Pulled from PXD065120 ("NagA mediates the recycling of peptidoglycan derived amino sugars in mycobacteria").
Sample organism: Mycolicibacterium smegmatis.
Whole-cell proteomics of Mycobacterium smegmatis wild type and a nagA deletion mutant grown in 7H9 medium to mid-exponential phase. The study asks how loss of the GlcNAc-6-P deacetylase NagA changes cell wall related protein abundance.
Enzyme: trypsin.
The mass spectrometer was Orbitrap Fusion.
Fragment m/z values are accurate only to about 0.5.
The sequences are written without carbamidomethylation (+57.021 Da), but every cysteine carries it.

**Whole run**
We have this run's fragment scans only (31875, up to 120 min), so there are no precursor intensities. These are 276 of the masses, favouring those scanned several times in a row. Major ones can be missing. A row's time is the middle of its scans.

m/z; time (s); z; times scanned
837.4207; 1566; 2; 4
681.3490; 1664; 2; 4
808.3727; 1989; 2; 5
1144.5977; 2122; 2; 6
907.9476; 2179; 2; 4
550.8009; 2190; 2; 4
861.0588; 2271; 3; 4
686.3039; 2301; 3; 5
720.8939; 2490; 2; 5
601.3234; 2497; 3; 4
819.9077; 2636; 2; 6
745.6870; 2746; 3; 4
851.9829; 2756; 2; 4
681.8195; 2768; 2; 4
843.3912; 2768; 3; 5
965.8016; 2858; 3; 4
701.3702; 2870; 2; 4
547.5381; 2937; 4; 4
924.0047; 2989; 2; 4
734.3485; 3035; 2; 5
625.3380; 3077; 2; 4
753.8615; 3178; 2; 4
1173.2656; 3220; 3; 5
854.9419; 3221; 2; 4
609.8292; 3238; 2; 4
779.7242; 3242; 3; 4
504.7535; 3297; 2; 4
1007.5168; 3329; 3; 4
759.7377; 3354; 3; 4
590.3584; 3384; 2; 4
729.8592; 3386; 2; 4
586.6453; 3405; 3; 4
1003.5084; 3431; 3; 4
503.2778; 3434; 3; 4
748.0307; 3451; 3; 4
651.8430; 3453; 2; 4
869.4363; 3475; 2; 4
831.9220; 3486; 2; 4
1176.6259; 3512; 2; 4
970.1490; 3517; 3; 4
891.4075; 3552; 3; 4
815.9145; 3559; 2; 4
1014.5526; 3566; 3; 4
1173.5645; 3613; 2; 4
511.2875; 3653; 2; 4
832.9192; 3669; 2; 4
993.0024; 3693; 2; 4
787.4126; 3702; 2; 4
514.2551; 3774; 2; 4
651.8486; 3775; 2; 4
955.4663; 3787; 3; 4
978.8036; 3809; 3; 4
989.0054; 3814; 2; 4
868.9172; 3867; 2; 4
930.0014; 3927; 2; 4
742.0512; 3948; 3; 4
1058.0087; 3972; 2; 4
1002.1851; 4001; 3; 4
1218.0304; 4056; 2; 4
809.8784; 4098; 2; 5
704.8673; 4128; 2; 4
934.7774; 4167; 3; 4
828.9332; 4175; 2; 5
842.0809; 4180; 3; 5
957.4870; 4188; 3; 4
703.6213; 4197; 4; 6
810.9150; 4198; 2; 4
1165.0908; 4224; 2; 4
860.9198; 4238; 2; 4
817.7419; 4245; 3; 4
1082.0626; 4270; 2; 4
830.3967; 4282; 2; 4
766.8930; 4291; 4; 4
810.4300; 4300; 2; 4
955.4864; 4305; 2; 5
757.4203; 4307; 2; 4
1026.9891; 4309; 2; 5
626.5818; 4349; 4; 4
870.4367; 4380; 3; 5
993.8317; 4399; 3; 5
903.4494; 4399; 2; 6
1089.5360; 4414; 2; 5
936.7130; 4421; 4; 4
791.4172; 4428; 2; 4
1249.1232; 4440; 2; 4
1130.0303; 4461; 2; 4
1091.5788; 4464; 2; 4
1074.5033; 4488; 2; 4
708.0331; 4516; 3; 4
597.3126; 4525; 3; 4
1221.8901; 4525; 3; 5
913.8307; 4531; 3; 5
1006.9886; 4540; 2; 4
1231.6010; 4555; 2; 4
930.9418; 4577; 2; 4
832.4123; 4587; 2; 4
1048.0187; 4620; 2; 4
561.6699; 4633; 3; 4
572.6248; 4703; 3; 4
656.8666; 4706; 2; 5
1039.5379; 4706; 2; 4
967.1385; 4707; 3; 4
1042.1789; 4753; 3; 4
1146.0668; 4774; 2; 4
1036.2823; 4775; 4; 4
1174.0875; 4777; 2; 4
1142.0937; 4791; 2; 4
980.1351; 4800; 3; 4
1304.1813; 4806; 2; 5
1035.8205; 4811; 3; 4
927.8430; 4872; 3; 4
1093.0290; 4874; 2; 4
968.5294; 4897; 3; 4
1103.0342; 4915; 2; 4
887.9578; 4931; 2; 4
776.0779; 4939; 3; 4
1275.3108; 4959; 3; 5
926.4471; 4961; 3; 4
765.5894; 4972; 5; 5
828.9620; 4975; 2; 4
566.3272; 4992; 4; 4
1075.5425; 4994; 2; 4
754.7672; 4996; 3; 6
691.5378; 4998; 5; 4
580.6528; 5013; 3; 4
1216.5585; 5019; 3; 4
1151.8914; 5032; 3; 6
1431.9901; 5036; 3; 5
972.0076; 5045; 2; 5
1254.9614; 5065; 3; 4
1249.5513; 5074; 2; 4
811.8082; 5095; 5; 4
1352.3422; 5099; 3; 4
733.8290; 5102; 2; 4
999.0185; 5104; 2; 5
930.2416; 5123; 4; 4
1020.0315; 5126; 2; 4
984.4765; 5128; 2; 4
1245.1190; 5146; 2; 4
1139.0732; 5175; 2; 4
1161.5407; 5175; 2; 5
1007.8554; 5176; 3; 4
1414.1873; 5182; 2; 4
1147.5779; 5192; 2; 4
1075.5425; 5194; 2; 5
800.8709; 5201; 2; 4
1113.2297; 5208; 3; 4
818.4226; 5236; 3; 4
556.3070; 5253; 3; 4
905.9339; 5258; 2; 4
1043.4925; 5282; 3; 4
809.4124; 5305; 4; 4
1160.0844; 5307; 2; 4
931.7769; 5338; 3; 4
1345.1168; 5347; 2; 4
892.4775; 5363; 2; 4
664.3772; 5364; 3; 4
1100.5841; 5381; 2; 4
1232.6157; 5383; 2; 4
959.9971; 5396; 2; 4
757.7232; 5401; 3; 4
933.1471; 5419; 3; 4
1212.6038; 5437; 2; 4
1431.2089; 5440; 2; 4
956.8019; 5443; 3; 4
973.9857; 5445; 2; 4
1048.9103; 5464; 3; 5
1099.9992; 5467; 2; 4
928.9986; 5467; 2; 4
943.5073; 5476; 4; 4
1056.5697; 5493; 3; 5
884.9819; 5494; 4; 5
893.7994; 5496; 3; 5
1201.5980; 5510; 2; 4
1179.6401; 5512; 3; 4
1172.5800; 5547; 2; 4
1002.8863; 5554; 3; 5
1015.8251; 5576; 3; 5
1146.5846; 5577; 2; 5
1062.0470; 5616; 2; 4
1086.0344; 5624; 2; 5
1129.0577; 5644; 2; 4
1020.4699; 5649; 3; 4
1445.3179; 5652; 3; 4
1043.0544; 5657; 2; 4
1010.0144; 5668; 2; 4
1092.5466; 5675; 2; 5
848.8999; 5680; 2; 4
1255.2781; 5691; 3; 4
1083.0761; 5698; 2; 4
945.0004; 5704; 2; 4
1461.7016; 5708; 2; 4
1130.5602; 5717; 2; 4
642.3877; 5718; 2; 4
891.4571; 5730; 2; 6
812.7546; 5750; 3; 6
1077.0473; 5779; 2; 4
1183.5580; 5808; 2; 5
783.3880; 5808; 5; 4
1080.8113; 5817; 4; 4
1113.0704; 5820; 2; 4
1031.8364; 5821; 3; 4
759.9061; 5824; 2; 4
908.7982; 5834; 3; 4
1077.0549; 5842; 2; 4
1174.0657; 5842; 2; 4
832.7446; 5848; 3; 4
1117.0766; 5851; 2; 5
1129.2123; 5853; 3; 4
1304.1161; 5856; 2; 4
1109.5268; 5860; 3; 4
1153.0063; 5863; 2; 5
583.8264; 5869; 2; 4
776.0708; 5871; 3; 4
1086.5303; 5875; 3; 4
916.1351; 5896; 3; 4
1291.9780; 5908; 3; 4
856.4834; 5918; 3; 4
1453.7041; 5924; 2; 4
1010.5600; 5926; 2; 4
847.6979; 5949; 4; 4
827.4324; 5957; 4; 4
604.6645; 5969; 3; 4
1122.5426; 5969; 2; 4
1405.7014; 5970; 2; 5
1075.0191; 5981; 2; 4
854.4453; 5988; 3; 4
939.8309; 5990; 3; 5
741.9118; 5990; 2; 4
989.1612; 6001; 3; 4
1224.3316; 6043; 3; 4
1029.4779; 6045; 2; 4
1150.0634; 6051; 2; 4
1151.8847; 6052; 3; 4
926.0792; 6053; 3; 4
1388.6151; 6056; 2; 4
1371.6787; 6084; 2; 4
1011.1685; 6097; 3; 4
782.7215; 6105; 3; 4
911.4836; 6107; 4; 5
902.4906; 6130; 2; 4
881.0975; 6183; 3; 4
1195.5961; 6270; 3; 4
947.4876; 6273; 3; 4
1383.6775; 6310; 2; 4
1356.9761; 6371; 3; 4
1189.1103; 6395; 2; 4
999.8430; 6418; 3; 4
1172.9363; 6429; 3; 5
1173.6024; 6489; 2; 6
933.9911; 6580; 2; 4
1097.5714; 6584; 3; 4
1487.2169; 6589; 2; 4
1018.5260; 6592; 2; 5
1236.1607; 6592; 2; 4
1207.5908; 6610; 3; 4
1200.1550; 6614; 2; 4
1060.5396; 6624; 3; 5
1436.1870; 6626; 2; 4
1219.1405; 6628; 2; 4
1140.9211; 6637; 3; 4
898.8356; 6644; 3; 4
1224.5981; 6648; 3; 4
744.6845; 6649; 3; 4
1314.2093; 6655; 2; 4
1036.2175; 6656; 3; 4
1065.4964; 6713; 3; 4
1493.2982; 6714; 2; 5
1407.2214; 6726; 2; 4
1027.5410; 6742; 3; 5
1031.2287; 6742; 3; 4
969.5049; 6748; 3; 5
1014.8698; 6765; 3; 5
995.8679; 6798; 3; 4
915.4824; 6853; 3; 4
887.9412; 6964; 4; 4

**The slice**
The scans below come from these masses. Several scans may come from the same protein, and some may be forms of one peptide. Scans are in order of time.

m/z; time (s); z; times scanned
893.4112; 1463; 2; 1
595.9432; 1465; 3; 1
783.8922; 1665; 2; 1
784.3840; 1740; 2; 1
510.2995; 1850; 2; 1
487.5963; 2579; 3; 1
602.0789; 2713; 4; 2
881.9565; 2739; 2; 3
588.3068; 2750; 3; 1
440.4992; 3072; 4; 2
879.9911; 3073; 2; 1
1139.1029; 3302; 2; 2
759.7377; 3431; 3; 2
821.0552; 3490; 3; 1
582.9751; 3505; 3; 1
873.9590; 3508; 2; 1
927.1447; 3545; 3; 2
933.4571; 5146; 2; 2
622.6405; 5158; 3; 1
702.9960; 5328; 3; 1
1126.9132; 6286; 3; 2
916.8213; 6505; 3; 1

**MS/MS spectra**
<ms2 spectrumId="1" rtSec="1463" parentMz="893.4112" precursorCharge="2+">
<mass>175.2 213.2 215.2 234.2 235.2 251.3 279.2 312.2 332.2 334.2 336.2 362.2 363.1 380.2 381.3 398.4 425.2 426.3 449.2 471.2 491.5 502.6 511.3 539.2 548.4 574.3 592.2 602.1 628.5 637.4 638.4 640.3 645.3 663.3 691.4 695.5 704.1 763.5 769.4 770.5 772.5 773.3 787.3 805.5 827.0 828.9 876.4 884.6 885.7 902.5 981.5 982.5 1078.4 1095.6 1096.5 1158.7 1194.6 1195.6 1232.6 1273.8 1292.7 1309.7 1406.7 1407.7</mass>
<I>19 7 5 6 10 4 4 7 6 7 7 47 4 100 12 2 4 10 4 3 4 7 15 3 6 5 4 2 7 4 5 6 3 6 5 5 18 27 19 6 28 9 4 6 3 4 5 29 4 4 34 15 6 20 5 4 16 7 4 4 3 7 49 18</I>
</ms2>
ID: ELHPDVNPDEEAQHR, probability 99%
Source protein: Chaperone protein DnaJ (dnaJ2, I7GCC0)
Fragment annotation: 175.2 = y1; 215.2 = a2; 312.2 = y2; 362.2 = b3-H2O; 363.1 = b3-H2O M+1; 380.2 = b3; 381.3 = b3 M+1; 491.5 = y8^2+; 511.3 = y4; 548.4 = y9^2+; 574.3 = b5-H2O; 592.2 = b5; 640.3 = y5; 691.4 = b6; 704.1 = y12^2+; 763.5 = y13-H2O^2+; 769.4 = y6; 770.5 = y6 M+1; 772.5 = y13^2+; 805.5 = b7; 902.5 = b8; 981.5 = y8; 982.5 = y8 M+1; 1078.4 = y9-NH3; 1095.6 = y9; 1096.5 = y9 M+1; 1194.6 = y10; 1195.6 = y10 M+1; 1292.7 = y11-NH3; 1309.7 = y11; 1406.7 = y12; 1407.7 = y12 M+1

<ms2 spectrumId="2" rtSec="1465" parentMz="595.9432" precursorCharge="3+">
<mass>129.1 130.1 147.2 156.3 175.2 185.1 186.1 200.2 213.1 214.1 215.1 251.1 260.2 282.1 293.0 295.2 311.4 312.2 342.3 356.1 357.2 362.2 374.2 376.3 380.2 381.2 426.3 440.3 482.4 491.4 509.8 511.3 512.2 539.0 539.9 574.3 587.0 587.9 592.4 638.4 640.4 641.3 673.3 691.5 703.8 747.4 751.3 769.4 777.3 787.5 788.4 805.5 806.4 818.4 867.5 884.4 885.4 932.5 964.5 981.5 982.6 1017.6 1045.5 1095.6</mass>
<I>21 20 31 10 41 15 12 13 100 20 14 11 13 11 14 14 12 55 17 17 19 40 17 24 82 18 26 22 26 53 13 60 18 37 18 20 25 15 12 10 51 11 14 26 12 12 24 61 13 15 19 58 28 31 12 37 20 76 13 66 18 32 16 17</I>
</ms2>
Same neutral mass as scan 1, at another charge and at about the same time. Recurring here: that scan's y2, y4, y5, y6, y8, y8^2+, y9 and y12^2+.
ID: ELHPDVNPDEEAQHR, probability 99%
Source protein: Chaperone protein DnaJ (dnaJ2, I7GCC0)
Fragment annotation: 175.2 = y1; 295.2 = y2-NH3; 312.2 = y2; 362.2 = b3-H2O; 380.2 = b3; 381.2 = b3 M+1; 440.3 = y3; 482.4 = y8-H2O^2+; 491.4 = y8^2+; 511.3 = y4; 512.2 = y4 M+1; 592.4 = b5; 638.4 = b11^2+; 640.4 = y5; 641.3 = y5 M+1; 673.3 = b6-H2O; 691.5 = b6; 703.8 = y12^2+; 751.3 = y6-H2O; 769.4 = y6; 805.5 = b7; 884.4 = y7; 885.4 = y7 M+1; 964.5 = y8-NH3; 981.5 = y8; 982.6 = y8 M+1; 1017.6 = b9; 1095.6 = y9

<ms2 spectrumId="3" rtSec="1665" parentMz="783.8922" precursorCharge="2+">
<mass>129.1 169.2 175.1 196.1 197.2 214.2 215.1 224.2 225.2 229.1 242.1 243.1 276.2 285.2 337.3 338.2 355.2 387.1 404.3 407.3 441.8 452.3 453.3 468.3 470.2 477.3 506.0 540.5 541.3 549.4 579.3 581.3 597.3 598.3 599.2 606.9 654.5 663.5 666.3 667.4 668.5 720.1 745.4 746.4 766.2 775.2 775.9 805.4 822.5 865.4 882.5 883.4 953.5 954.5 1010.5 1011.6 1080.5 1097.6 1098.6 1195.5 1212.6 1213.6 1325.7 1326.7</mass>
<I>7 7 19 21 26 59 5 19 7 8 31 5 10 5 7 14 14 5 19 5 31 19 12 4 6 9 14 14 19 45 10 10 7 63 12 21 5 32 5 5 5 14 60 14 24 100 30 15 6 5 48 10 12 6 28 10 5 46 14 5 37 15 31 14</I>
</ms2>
ID: QLLDSGAHFGHQTR, probability 99%
Source protein: Small ribosomal subunit protein uS2 (rpsB, A0QVB8)
Fragment annotation: 175.1 = y1; 214.2 = a2; 224.2 = b2-H2O; 242.1 = b2; 276.2 = y2; 337.3 = b3-H2O; 338.2 = b3-NH3; 355.2 = b3; 387.1 = y3-NH3; 404.3 = y3; 441.8 = y7^2+; 452.3 = b4-H2O; 468.3 = y8-H2O^2+; 470.2 = b4; 477.3 = y8^2+; 506.0 = y9^2+; 541.3 = y4; 549.4 = y10^2+; 581.3 = y5-NH3; 597.3 = b6-NH3; 598.3 = y5; 599.2 = y5 M+1; 606.9 = y11^2+; 654.5 = y12-H2O^2+; 663.5 = y12^2+; 667.4 = b7-H2O; 668.5 = b7-NH3; 720.1 = y13^2+; 745.4 = y6; 746.4 = y6 M+1; 775.2 = prec-H2O^2+; 805.4 = b8-NH3; 822.5 = b8; 865.4 = y7-NH3; 882.5 = y7; 883.4 = y7 M+1; 953.5 = y8; 954.5 = y8 M+1; 1010.5 = y9; 1011.6 = y9 M+1; 1080.5 = y10-NH3; 1097.6 = y10; 1098.6 = y10 M+1; 1195.5 = y11-NH3; 1212.6 = y11; 1213.6 = y11 M+1; 1325.7 = y12; 1326.7 = y12 M+1

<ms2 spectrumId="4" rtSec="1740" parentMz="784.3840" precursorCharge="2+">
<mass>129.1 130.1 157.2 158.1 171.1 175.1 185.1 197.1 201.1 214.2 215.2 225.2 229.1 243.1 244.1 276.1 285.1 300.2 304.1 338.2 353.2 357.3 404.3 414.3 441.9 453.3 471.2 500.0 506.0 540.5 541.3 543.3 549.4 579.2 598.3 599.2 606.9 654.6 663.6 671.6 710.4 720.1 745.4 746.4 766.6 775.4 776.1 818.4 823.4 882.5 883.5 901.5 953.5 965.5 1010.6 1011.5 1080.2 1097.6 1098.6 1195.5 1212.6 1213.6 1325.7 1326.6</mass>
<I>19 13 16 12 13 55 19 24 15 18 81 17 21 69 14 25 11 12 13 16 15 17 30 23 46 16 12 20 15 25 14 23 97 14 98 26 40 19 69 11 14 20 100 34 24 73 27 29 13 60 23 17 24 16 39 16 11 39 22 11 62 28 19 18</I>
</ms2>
Against scan 3, this peptide measures about 0.98 Da heavier. The peaks in common include that scan's y9^2+, y10, y10^2+, y11, y11^2+, y12, y12^2+ and y13^2+.
ID: Q[Deamidated]LLDSGAHFGHQTR, probability 98%
Source protein: Small ribosomal subunit protein uS2 (rpsB, A0QVB8)
Fragment annotation: 157.2 = y1-H2O; 175.1 = y1; 215.2 = a2; 225.2 = b2-H2O; 243.1 = b2; 276.1 = y2; 338.2 = b3-H2O; 404.3 = y3; 441.9 = y7^2+; 453.3 = b4-H2O; 471.2 = b4; 506.0 = y9^2+; 541.3 = y4 or b5-NH3; 549.4 = y10^2+; 598.3 = y5; 599.2 = y5 M+1; 606.9 = y11^2+; 663.6 = y12^2+; 720.1 = y13^2+; 745.4 = y6; 746.4 = y6 M+1; 775.4 = prec-H2O^2+; 823.4 = b8; 882.5 = y7; 883.5 = y7 M+1; 953.5 = y8; 1010.6 = y9; 1011.5 = y9 M+1; 1097.6 = y10; 1098.6 = y10 M+1; 1195.5 = y11-NH3; 1212.6 = y11; 1213.6 = y11 M+1; 1325.7 = y12; 1326.6 = y12 M+1

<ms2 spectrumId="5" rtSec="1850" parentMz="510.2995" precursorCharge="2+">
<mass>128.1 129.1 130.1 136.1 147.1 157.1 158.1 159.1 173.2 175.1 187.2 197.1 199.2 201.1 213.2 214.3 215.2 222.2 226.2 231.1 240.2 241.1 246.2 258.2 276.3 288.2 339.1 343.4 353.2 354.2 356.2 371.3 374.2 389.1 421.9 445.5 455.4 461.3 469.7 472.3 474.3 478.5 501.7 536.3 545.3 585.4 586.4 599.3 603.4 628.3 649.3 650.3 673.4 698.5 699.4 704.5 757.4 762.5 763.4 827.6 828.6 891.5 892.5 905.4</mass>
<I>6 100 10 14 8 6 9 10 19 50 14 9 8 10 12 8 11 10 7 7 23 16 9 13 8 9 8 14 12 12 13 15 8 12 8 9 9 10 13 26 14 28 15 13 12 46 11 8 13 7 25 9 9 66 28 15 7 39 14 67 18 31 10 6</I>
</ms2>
ID: KEILM[Oxidation]LTR, probability 99%
Source protein: Small ribosomal subunit protein uS2 (rpsB, A0QVB8)
Fragment annotation: 157.1 = y1-H2O; 158.1 = y1-NH3; 175.1 = y1; 240.2 = b2-H2O; 258.2 = b2; 276.3 = y2; 353.2 = b3-H2O; 354.2 = b3-NH3; 371.3 = b3; 536.3 = y4; 603.4 = a5; 649.3 = y5; 650.3 = y5 M+1; 762.5 = y6; 763.4 = y6 M+1; 891.5 = y7; 892.5 = y7 M+1

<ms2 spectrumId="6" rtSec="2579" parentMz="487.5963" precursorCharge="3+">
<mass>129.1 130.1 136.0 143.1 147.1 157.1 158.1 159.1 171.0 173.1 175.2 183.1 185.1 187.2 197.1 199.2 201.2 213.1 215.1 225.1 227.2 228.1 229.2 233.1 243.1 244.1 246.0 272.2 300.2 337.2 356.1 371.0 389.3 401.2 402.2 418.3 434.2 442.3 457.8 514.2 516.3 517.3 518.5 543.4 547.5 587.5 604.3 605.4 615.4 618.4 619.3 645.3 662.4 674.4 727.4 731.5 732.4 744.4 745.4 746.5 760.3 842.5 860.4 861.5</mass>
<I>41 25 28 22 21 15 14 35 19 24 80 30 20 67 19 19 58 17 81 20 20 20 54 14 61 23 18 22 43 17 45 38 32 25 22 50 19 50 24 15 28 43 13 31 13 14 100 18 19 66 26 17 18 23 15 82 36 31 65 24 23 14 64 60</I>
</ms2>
ID: KFIPEEISVQDR, probability 99%
Source protein: Cytochrome bc1 complex Rieske iron-sulfur subunit (qcrA, I7GD61)
Fragment annotation: 157.1 = y1-H2O; 175.2 = y1; 272.2 = y2-H2O; 389.3 = b3; 401.2 = y3-NH3; 418.3 = y3; 517.3 = y4; 604.3 = y5; 605.4 = y5 M+1; 615.4 = b5; 744.4 = b6

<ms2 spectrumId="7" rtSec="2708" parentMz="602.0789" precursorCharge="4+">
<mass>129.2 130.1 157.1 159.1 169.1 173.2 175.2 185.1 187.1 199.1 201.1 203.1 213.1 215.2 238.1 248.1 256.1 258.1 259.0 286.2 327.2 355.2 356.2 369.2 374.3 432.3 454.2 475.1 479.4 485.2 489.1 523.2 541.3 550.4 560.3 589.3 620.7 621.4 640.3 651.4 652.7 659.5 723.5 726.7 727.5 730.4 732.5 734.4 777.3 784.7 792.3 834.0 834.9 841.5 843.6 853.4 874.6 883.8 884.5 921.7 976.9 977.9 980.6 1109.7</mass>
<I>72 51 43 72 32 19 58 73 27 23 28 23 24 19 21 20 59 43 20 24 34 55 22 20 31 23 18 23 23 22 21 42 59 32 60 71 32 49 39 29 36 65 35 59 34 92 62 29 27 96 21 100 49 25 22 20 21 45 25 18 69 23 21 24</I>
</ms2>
ID: VPSAVWVVDTNKEHIAVGEARK, probability 98%
Source protein: Small ribosomal subunit protein uS2 (rpsB, A0QVB8)
Fragment annotation: 159.1 = imm. W; 169.1 = a2; 256.1 = a3; 286.2 = y2-NH3; 355.2 = b4; 374.3 = y3; 454.2 = b5; 485.2 = y4-H2O or y13^3+; 560.3 = y5; 589.3 = y16^3+; 640.3 = b6; 651.4 = y17^3+; 659.5 = y6; 726.7 = y13^2+; 730.4 = y7; 784.7 = y14^2+; 834.0 = y15^2+; 883.8 = y16^2+; 976.9 = y17^2+; 980.6 = y9; 1109.7 = y10

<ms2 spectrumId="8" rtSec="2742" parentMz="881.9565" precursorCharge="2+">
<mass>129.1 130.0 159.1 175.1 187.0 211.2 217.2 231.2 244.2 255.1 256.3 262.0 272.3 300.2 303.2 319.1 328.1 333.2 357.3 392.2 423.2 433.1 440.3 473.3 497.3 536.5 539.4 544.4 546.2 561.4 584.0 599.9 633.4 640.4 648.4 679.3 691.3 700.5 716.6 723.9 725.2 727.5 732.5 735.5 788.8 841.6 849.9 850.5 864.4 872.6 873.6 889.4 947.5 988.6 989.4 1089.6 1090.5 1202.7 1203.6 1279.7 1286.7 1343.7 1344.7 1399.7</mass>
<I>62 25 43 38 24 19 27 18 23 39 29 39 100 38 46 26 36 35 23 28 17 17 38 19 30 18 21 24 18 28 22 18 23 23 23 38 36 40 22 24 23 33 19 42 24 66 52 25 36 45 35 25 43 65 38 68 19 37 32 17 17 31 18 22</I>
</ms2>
ID: WLGGM[Oxidation]LTNFSTVHKR, probability 99%
Source protein: Small ribosomal subunit protein uS2 (rpsB, A0QVB8)
Fragment annotation: 175.1 = y1; 272.3 = a2; 300.2 = b2; 303.2 = y2; 357.3 = b3; 423.2 = y3-NH3; 440.3 = y3; 536.5 = y9-H2O^2+; 539.4 = y4; 561.4 = b5; 640.4 = y5; 727.5 = y6; 732.5 = y13^2+; 889.4 = b8; 988.6 = y8; 1089.6 = y9; 1090.5 = y9 M+1; 1202.7 = y10; 1203.6 = y10 M+1

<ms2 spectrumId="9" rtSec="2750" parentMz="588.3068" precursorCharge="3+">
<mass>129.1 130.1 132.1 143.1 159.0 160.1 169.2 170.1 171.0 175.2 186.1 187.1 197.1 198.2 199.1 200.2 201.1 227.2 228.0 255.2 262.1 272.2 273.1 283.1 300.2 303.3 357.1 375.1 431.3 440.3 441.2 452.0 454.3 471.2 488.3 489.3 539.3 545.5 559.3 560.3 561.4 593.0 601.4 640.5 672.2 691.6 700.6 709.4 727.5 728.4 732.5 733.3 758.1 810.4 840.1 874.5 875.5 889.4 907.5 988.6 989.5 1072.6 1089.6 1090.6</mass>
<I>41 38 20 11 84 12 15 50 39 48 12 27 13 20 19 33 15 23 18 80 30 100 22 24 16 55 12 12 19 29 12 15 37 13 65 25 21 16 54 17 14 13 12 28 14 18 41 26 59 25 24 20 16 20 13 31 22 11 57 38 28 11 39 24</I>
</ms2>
The same neutral mass as scan 8, at another charge and at about the same time. Shared peaks include scan 8's y2, y3, y4, y5, y6, y8, y9 and y13^2+.
ID: WLGGM[Oxidation]LTNFSTVHKR, probability 99%
Source protein: Small ribosomal subunit protein uS2 (rpsB, A0QVB8)
Fragment annotation: 159.0 = imm. W; 175.2 = y1; 272.2 = a2; 300.2 = b2; 303.3 = y2; 440.3 = y3; 441.2 = y3 M+1; 539.3 = y4; 545.5 = y9^2+; 593.0 = y10-H2O^2+; 640.5 = y5; 727.5 = y6; 728.4 = y6 M+1; 732.5 = y13^2+; 874.5 = y7; 875.5 = y7 M+1; 889.4 = b8; 988.6 = y8; 989.5 = y8 M+1; 1072.6 = y9-NH3; 1089.6 = y9; 1090.6 = y9 M+1

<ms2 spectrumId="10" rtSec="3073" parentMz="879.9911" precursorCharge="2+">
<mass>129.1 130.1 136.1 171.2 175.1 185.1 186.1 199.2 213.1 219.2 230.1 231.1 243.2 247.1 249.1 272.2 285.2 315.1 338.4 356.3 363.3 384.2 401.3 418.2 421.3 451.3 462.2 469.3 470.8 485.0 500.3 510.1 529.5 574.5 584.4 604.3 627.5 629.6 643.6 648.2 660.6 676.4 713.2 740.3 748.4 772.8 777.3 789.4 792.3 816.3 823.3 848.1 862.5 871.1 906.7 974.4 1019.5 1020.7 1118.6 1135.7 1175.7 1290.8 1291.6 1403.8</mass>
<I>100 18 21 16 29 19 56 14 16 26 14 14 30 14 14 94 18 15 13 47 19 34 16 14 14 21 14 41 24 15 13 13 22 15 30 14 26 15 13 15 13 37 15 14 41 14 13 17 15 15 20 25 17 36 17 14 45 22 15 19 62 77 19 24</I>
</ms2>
ID: LGGKIDGVETIFKEPR, probability 99%
Source protein: Cytochrome bc1 complex Rieske iron-sulfur subunit (qcrA, I7GD61)
Fragment annotation: 171.2 = b2; 175.1 = y1; 272.2 = y2; 356.3 = b4; 384.2 = y3-NH3; 401.3 = y3; 451.3 = b5-H2O; 469.3 = b5; 529.5 = y4; 584.4 = b6; 676.4 = y5; 740.3 = b8; 789.4 = y6; 871.1 = prec-H2O^2+; 1019.5 = y8; 1020.7 = y8 M+1; 1118.6 = y9; 1175.7 = y10; 1290.8 = y11; 1291.6 = y11 M+1; 1403.8 = y12

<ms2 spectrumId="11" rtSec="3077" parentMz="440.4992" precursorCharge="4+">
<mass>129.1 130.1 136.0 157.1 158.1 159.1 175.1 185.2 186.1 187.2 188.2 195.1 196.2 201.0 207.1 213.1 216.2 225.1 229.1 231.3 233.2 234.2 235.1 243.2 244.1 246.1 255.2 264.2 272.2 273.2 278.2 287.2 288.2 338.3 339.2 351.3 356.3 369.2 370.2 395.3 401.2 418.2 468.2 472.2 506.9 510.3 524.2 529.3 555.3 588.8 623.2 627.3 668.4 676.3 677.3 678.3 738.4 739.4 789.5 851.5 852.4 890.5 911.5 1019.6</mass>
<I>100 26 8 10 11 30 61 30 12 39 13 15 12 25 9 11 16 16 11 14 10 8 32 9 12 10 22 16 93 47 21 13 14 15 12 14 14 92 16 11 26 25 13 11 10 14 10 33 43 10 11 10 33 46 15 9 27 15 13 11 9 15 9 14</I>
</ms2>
The same neutral mass as scan 10, at another charge and at about the same time. Recurring here: that scan's b4, y1, y2, y3, y4, y5, y6 and y8.
ID: LGGKIDGVETIFKEPR, probability 99%
Source protein: Cytochrome bc1 complex Rieske iron-sulfur subunit (qcrA, I7GD61)
Fragment annotation: 157.1 = y1-H2O; 158.1 = y1-NH3; 175.1 = y1; 235.1 = b5^2+; 255.2 = y2-NH3; 272.2 = y2; 356.3 = b4; 395.3 = y6^2+; 401.2 = y3; 510.3 = y8^2+; 529.3 = y4; 676.3 = y5; 677.3 = y5 M+1; 789.5 = y6; 851.5 = b9-H2O; 890.5 = y7; 1019.6 = y8

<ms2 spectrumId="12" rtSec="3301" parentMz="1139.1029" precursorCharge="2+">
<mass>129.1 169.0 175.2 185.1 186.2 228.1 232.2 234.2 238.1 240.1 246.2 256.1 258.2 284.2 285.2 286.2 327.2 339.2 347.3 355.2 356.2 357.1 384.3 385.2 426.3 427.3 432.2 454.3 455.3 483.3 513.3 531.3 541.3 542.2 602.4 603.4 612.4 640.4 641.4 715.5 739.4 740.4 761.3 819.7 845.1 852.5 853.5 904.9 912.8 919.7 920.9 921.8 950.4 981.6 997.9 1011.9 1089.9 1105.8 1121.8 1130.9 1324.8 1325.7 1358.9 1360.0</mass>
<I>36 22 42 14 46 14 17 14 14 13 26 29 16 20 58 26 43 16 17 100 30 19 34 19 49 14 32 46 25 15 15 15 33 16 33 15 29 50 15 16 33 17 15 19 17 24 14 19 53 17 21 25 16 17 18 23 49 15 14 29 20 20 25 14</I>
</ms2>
Against scan 7, this peptide measures about 128.10 Da lighter. The peaks in common include scan 7's b4, b5 and b6. Moved by the same mass: scan 7's y3 to 246.2 (y2 here), y5 to 432.2 (y4 here), y6 to 531.3 (y5 here), y7 to 602.4 (y6 here), y9 to 852.5 (y8 here).
ID: VPSAVWVVDTNKEHIAVGEAR, probability 99%
Source protein: Small ribosomal subunit protein uS2 (rpsB, A0QVB8)
Fragment annotation: 175.2 = y1; 228.1 = y2-H2O; 246.2 = y2; 256.1 = a3; 284.2 = b3; 327.2 = a4; 355.2 = b4; 356.2 = b4 M+1; 426.3 = a5; 432.2 = y4; 454.3 = b5; 513.3 = y5-H2O; 531.3 = y5; 602.4 = y6; 603.4 = y6 M+1; 612.4 = a6 or y11^2+; 640.4 = b6; 641.4 = b6 M+1; 715.5 = y7; 739.4 = b7; 740.4 = b7 M+1; 819.7 = y15^2+; 852.5 = y8; 853.5 = y8 M+1; 912.8 = y16^2+; 981.6 = y9; 1089.9 = y20^2+; 1324.8 = y12; 1325.7 = y12 M+1

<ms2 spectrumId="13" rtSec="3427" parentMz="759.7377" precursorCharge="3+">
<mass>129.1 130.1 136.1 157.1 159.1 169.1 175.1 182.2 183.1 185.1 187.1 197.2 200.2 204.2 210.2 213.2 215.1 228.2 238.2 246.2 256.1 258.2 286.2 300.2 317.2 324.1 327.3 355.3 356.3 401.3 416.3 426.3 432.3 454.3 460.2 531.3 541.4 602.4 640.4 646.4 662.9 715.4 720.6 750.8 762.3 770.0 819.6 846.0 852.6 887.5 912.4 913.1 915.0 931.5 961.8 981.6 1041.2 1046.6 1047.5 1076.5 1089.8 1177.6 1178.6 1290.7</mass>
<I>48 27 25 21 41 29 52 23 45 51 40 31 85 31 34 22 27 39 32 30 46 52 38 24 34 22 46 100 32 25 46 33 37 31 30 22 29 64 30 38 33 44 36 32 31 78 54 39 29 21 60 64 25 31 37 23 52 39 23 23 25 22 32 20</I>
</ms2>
The same neutral mass as scan 12, in a different charge state, but 2 min later. Shared peaks include scan 12's y5, y6, y7, y8, y9, y15^2+, y16^2+ and y20^2+.
ID: VPSAVWVVDTNKEHIAVGEAR, probability 99%
Source protein: Small ribosomal subunit protein uS2 (rpsB, A0QVB8)
Fragment annotation: 157.1 = y1-H2O; 159.1 = imm. W; 175.1 = y1; 197.2 = b2; 228.2 = y2-H2O; 246.2 = y2; 355.3 = b4; 356.3 = b4 M+1; 432.3 = y4; 454.3 = b5; 531.3 = y5; 602.4 = y6; 640.4 = b6; 662.9 = y12^2+; 715.4 = y7; 720.6 = y13^2+; 770.0 = y14^2+; 819.6 = y15^2+; 852.6 = y8; 912.4 = y16^2+; 981.6 = y9; 1041.2 = y19^2+; 1089.8 = y20^2+

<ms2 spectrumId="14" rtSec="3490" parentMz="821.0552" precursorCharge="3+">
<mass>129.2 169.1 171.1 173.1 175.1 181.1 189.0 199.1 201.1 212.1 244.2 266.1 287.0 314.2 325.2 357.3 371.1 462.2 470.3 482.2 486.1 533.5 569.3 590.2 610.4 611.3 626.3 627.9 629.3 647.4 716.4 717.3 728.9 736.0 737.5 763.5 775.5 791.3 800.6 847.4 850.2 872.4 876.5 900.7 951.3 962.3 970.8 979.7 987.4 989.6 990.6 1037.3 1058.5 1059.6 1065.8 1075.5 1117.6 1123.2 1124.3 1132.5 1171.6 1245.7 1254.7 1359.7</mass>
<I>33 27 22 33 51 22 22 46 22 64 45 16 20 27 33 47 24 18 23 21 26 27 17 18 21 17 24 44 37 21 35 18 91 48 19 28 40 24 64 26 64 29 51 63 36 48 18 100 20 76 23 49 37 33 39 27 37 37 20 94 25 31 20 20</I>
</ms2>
ID: ESDGDGTTVESEHKLTEIAMGVR, probability 99%
Source protein: Cytochrome bc1 complex Rieske iron-sulfur subunit (qcrA, I7GD61)
Fragment annotation: 175.1 = y1; 189.0 = a2; 199.1 = b2-H2O; 314.2 = y3-NH3 or b3-H2O; 371.1 = b4-H2O; 462.2 = y4; 486.1 = b5-H2O; 627.9 = y11^2+; 736.0 = y13^2+; 775.5 = y7; 800.6 = y14^2+; 850.2 = y15^2+; 876.5 = y8; 900.7 = y16^2+; 951.3 = y17^2+; 979.7 = y18^2+; 989.6 = y9; 990.6 = y9 M+1; 1037.3 = y19^2+; 1065.8 = y20^2+ or b20^2+; 1117.6 = y10; 1123.2 = y21^2+; 1254.7 = y11

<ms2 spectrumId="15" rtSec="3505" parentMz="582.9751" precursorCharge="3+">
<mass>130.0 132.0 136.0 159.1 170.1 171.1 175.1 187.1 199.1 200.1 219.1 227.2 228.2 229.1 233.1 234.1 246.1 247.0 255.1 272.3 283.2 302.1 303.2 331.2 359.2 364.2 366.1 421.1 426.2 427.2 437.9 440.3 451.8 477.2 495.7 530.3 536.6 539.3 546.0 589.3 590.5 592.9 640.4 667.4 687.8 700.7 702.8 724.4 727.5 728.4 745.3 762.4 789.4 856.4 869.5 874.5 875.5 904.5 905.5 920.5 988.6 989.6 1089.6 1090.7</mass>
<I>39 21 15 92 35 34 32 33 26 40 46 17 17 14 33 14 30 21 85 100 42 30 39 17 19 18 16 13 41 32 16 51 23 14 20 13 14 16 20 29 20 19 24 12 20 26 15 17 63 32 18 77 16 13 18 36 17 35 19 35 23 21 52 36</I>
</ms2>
Compared with scan 8, this peptide measures about 15.99 Da lighter. The peaks in common include that scan's y1, y2, y3, y4, y5, y6, y8 and y9. Moved by the same mass, divided by the ion's charge: scan 8's y13^2+ to 724.4.
ID: WLGGMLTNFSTVHKR, probability 99%
Source protein: Small ribosomal subunit protein uS2 (rpsB, A0QVB8)
Fragment annotation: 159.1 = imm. W; 175.1 = y1; 272.3 = a2; 303.2 = y2; 364.2 = y9^3+ or y6^2+; 437.9 = y7^2+; 440.3 = y3; 539.3 = y4; 592.9 = y10-H2O^2+; 640.4 = y5; 667.4 = y11^2+; 724.4 = y13^2+; 727.5 = y6; 728.4 = y6 M+1; 874.5 = y7; 875.5 = y7 M+1; 988.6 = y8; 1089.6 = y9; 1090.7 = y9 M+1

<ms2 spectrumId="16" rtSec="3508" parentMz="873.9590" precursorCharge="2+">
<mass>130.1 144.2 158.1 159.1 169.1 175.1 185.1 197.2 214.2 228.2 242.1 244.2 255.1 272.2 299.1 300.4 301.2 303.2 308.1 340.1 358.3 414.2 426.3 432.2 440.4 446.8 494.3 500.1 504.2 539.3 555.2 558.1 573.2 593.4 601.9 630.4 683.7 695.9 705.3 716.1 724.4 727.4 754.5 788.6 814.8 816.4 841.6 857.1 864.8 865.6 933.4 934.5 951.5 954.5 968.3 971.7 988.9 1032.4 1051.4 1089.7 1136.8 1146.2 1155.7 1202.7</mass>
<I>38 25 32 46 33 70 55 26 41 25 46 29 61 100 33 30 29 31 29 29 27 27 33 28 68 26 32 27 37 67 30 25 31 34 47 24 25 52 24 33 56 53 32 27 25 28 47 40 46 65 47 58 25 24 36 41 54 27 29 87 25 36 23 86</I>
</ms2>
The same neutral mass as scan 15, at another charge and at about the same time. Recurring here: scan 15's y1, y2, y3, y4, y6, y9 and y13^2+.
ID: WLGGMLTNFSTVHKR, probability 99%
Source protein: Small ribosomal subunit protein uS2 (rpsB, A0QVB8)
Fragment annotation: 175.1 = y1; 272.2 = a2; 300.4 = b2; 303.2 = y2; 414.2 = b4; 440.4 = y3; 539.3 = y4; 601.9 = y10^2+; 630.4 = a6; 695.9 = y12^2+; 724.4 = y13^2+; 727.4 = y6; 864.8 = prec-H2O^2+; 1089.7 = y9; 1202.7 = y10

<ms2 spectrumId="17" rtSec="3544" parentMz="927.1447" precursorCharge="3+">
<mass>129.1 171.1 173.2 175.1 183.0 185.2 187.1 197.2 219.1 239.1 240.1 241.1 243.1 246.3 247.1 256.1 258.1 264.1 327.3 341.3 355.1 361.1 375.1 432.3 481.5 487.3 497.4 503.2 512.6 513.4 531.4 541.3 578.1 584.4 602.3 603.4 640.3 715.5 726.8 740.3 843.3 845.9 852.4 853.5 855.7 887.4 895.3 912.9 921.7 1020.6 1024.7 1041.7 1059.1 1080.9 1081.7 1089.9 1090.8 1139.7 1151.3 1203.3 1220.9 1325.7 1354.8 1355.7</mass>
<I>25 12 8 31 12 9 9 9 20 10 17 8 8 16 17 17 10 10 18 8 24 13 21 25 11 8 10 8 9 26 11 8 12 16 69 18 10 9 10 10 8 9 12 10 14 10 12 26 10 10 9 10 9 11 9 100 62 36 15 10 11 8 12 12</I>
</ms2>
Compared with scan 13, the neutral mass is about 502.22 Da heavier. Recurring here: that scan's y1, y2, y4, y5, y7 and y8.
ID: DMQKVPSAVWVVDTNKEHIAVGEAR, probability 99%
Source protein: Small ribosomal subunit protein uS2 (rpsB, A0QVB8)
Fragment annotation: 175.1 = y1; 219.1 = a2; 246.3 = y2; 247.1 = b2; 375.1 = b3 or y3; 432.3 = y4; 503.2 = b4; 531.4 = y5; 584.4 = b5-H2O or y6-H2O; 602.3 = y6 or b5; 715.5 = y7; 726.8 = y20^3+ or b19^3+; 852.4 = y8; 1089.9 = y20^2+ or b19^2+; 1203.3 = y22^2+ or b22^2+

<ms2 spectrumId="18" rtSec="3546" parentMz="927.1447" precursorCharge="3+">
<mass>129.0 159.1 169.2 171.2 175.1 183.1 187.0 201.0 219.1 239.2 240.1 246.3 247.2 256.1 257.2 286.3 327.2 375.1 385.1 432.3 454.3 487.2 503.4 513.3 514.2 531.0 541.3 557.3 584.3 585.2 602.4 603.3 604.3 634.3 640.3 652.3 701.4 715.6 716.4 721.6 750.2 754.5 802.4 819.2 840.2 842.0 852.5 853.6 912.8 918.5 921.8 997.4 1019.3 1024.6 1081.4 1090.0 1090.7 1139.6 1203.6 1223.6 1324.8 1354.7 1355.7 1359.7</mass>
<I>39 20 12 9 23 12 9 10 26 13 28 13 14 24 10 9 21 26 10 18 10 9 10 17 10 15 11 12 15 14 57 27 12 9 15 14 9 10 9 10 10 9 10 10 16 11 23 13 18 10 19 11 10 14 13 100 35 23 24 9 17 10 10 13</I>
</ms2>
The same precursor as scan 17 and at about the same time. The peaks in common include scan 17's b2, b4, y1, y2, y4, y7 and y8.
ID: DMQKVPSAVWVVDTNKEHIAVGEAR, probability 99%
Source protein: Small ribosomal subunit protein uS2 (rpsB, A0QVB8)
Fragment annotation: 159.1 = imm. W; 175.1 = y1; 219.1 = a2; 246.3 = y2; 247.2 = b2; 375.1 = b3 or y3; 432.3 = y4; 503.4 = b4; 513.3 = y5-H2O; 584.3 = b5-H2O or y6-H2O; 602.4 = y6 or b5; 715.6 = y7; 852.5 = y8; 853.6 = y8 M+1; 912.8 = y16^2+; 997.4 = y18^2+; 1090.0 = y20^2+ or b19^2+; 1223.6 = y11; 1324.8 = y12

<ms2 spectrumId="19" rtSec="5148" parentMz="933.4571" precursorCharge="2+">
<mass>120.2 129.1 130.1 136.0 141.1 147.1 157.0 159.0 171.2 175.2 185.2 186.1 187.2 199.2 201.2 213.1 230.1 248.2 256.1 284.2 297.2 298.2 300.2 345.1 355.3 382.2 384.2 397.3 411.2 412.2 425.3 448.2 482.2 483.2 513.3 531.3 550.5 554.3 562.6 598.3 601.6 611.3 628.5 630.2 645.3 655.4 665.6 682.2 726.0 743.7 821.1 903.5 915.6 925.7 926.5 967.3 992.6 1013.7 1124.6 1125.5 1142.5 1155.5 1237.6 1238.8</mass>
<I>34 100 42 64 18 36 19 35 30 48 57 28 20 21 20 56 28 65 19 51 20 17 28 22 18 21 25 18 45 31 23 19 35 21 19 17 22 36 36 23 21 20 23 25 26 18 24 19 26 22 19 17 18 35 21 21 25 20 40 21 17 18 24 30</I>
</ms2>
ID: KGQESFNFGELFAYTK, probability 90%
Source protein: Cytochrome bc1 complex Rieske iron-sulfur subunit (qcrA, I7GD61)
Fragment annotation: 120.2 = imm. F; 129.1 = y1-H2O; 136.0 = imm. Y; 147.1 = y1; 186.1 = b2; 230.1 = y2-H2O; 248.2 = y2; 297.2 = b3-NH3; 411.2 = y3; 425.3 = b4-H2O; 482.2 = y4; 513.3 = b5-NH3; 611.3 = y5-H2O; 1124.6 = b10; 1125.5 = b10 M+1; 1237.6 = b11

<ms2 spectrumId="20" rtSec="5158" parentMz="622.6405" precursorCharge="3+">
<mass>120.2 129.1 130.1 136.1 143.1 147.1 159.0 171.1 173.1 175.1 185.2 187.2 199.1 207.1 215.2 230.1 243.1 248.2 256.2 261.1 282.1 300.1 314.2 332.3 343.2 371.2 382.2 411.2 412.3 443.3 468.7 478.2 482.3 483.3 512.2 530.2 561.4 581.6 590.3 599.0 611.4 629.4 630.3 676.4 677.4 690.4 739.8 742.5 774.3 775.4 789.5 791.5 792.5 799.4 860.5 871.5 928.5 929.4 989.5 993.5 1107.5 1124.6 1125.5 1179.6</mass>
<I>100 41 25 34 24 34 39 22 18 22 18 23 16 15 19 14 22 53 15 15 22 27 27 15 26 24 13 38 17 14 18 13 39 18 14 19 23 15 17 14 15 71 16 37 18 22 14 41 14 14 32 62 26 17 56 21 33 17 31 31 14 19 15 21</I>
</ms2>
Same neutral mass as scan 19, at another charge and at about the same time. The peaks in common include scan 19's b10, y1, y2, y3 and y4.
ID: KGQESFNFGELFAYTK, probability 99%
Source protein: Cytochrome bc1 complex Rieske iron-sulfur subunit (qcrA, I7GD61)
Fragment annotation: 120.2 = imm. F; 129.1 = y1-H2O; 136.1 = imm. Y; 147.1 = y1; 230.1 = y2-H2O; 248.2 = y2; 314.2 = b3; 411.2 = y3; 443.3 = b4; 482.3 = y4; 512.2 = b5-H2O; 530.2 = b5; 629.4 = y5; 630.3 = y5 M+1; 742.5 = y6; 791.5 = b7; 792.5 = b7 M+1; 860.5 = b15^2+; 871.5 = y7; 928.5 = y8; 929.4 = y8 M+1; 1107.5 = b10-NH3; 1124.6 = b10; 1125.5 = b10 M+1

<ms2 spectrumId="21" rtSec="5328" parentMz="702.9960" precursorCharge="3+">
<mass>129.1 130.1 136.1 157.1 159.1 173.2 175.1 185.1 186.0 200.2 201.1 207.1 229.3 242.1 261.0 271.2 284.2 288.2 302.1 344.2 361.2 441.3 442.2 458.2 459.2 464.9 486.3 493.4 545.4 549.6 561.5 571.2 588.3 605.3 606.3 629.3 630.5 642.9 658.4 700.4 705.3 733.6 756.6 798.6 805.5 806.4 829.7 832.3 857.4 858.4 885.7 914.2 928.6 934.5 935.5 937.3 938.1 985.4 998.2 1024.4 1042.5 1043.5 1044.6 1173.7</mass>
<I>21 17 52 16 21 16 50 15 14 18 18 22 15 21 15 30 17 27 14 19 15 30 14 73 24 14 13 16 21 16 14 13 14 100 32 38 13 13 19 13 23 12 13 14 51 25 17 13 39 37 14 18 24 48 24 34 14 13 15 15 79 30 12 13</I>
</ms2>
ID: MRPEDIDAGGMETVFPWR, probability 99%
Source protein: Cytochrome bc1 complex Rieske iron-sulfur subunit (qcrA, I7GD61)
Fragment annotation: 159.1 = imm. W; 175.1 = y1; 288.2 = b2; 344.2 = y2-NH3; 361.2 = y2; 441.3 = y3-NH3; 458.2 = y3; 459.2 = y3 M+1; 464.9 = b8^2+; 486.3 = a4; 493.4 = b9^2+; 588.3 = y4-NH3; 605.3 = y4; 606.3 = y4 M+1; 629.3 = b5; 630.5 = b5 M+1; 642.9 = b12-H2O^2+; 805.5 = y6; 806.4 = y6 M+1; 857.4 = b7; 928.6 = b8; 934.5 = y7; 935.5 = y7 M+1; 985.4 = b9; 1042.5 = b10; 1043.5 = b10 M+1

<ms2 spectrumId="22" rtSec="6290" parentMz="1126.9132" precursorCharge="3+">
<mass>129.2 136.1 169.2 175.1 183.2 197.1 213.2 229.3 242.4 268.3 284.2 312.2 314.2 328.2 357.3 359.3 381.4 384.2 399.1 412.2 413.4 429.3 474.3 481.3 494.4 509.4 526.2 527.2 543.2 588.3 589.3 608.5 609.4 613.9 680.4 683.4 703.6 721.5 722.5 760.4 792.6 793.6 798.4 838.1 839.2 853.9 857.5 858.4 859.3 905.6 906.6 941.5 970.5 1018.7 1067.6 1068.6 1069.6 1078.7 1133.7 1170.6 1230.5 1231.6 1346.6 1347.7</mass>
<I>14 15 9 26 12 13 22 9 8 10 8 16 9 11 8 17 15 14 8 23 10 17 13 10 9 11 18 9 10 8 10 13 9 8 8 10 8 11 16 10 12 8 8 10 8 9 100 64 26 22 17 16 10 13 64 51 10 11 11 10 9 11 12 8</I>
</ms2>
ID: KLGIPVIAILDTNCDPDVVDYPIPGNDDAIR, probability 99%
Source protein: Small ribosomal subunit protein uS2 (rpsB, A0QVB8)
Fragment annotation: 136.1 = imm. Y; 175.1 = y1; 242.4 = b2; 359.3 = y3; 412.2 = b4; 429.3 = y8^2+; 474.3 = y4; 509.4 = b5; 589.3 = y5; 608.5 = b6; 703.6 = b7-H2O; 721.5 = b7; 760.4 = y7; 792.6 = b8; 793.6 = b8 M+1; 857.5 = y8; 858.4 = y8 M+1; 905.6 = b9; 906.6 = b9 M+1; 970.5 = y9; 1018.7 = b10; 1067.6 = y10; 1068.6 = y10 M+1; 1133.7 = b11; 1230.5 = y11

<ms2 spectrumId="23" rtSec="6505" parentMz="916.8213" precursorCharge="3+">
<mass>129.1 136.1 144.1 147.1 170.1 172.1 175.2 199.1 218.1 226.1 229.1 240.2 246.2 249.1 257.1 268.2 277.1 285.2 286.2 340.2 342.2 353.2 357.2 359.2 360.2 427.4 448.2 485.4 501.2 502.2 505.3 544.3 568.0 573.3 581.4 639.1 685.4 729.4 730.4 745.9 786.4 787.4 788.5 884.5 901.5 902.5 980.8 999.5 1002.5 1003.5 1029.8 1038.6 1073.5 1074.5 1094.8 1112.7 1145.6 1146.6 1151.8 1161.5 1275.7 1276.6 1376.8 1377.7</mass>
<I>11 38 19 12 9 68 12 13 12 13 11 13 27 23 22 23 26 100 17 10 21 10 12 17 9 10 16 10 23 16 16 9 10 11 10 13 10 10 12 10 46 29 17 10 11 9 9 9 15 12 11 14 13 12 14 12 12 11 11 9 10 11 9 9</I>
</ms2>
ID: NGIYIIDLQQTLTYIDKAYEFVK, probability 99%
Source protein: Small ribosomal subunit protein uS2 (rpsB, A0QVB8)
Fragment annotation: 129.1 = y1-H2O; 136.1 = imm. Y; 144.1 = a2; 147.1 = y1; 172.1 = b2; 229.1 = y2-NH3; 246.2 = y2; 257.1 = a3; 268.2 = b3-NH3; 285.2 = b3; 448.2 = b4; 505.3 = y4-NH3; 544.3 = b5-NH3; 685.4 = y5; 745.9 = y12^2+; 884.5 = y7; 980.8 = y16^2+; 999.5 = y8; 1094.8 = y18^2+; 1112.7 = y9; 1275.7 = y10; 1376.8 = y11; 1377.7 = y11 M+1

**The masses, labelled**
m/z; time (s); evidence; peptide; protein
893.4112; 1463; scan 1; ELHPDVNPDEEAQHR; dnaJ2
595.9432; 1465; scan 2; ELHPDVNPDEEAQHR; dnaJ2
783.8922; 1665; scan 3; QLLDSGAHFGHQTR; rpsB
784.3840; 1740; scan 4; Q[Deamidated]LLDSGAHFGHQTR; rpsB
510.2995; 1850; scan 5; KEILM[Oxidation]LTR; rpsB
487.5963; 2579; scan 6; KFIPEEISVQDR; qcrA
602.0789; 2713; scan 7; VPSAVWVVDTNKEHIAVGEARK; rpsB
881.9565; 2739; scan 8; WLGGM[Oxidation]LTNFSTVHKR; rpsB
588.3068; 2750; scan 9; WLGGM[Oxidation]LTNFSTVHKR; rpsB
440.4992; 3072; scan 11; LGGKIDGVETIFKEPR; qcrA
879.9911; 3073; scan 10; LGGKIDGVETIFKEPR; qcrA
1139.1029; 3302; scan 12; VPSAVWVVDTNKEHIAVGEAR; rpsB
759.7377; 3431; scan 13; VPSAVWVVDTNKEHIAVGEAR; rpsB
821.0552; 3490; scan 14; ESDGDGTTVESEHKLTEIAMGVR; qcrA
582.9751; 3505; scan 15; WLGGMLTNFSTVHKR; rpsB
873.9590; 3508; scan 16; WLGGMLTNFSTVHKR; rpsB
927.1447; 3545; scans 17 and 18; DMQKVPSAVWVVDTNKEHIAVGEAR; rpsB
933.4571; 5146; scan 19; KGQESFNFGELFAYTK; qcrA
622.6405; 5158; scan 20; KGQESFNFGELFAYTK; qcrA
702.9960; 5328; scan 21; MRPEDIDAGGMETVFPWR; qcrA
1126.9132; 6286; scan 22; KLGIPVIAILDTNCDPDVVDYPIPGNDDAIR; rpsB
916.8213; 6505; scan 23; NGIYIIDLQQTLTYIDKAYEFVK; rpsB

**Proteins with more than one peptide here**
- Scans 3, 4, 5, 7, 8, 9, 12, 13, 15, 16, 17, 18, 22 and 23: 8 peptides of Small ribosomal subunit protein uS2 (rpsB, A0QVB8). These scans cover residues 8-21, 36-58, 96-110, 132-139 and 153-208 of its 277 residues.
- Scans 6, 10, 11, 14, 19, 20 and 21: 5 peptides of Cytochrome bc1 complex Rieske iron-sulfur subunit (qcrA, I7GD61). These scans cover residues 58-73, 153-164, 269-309 and 329-344 of its 421 residues.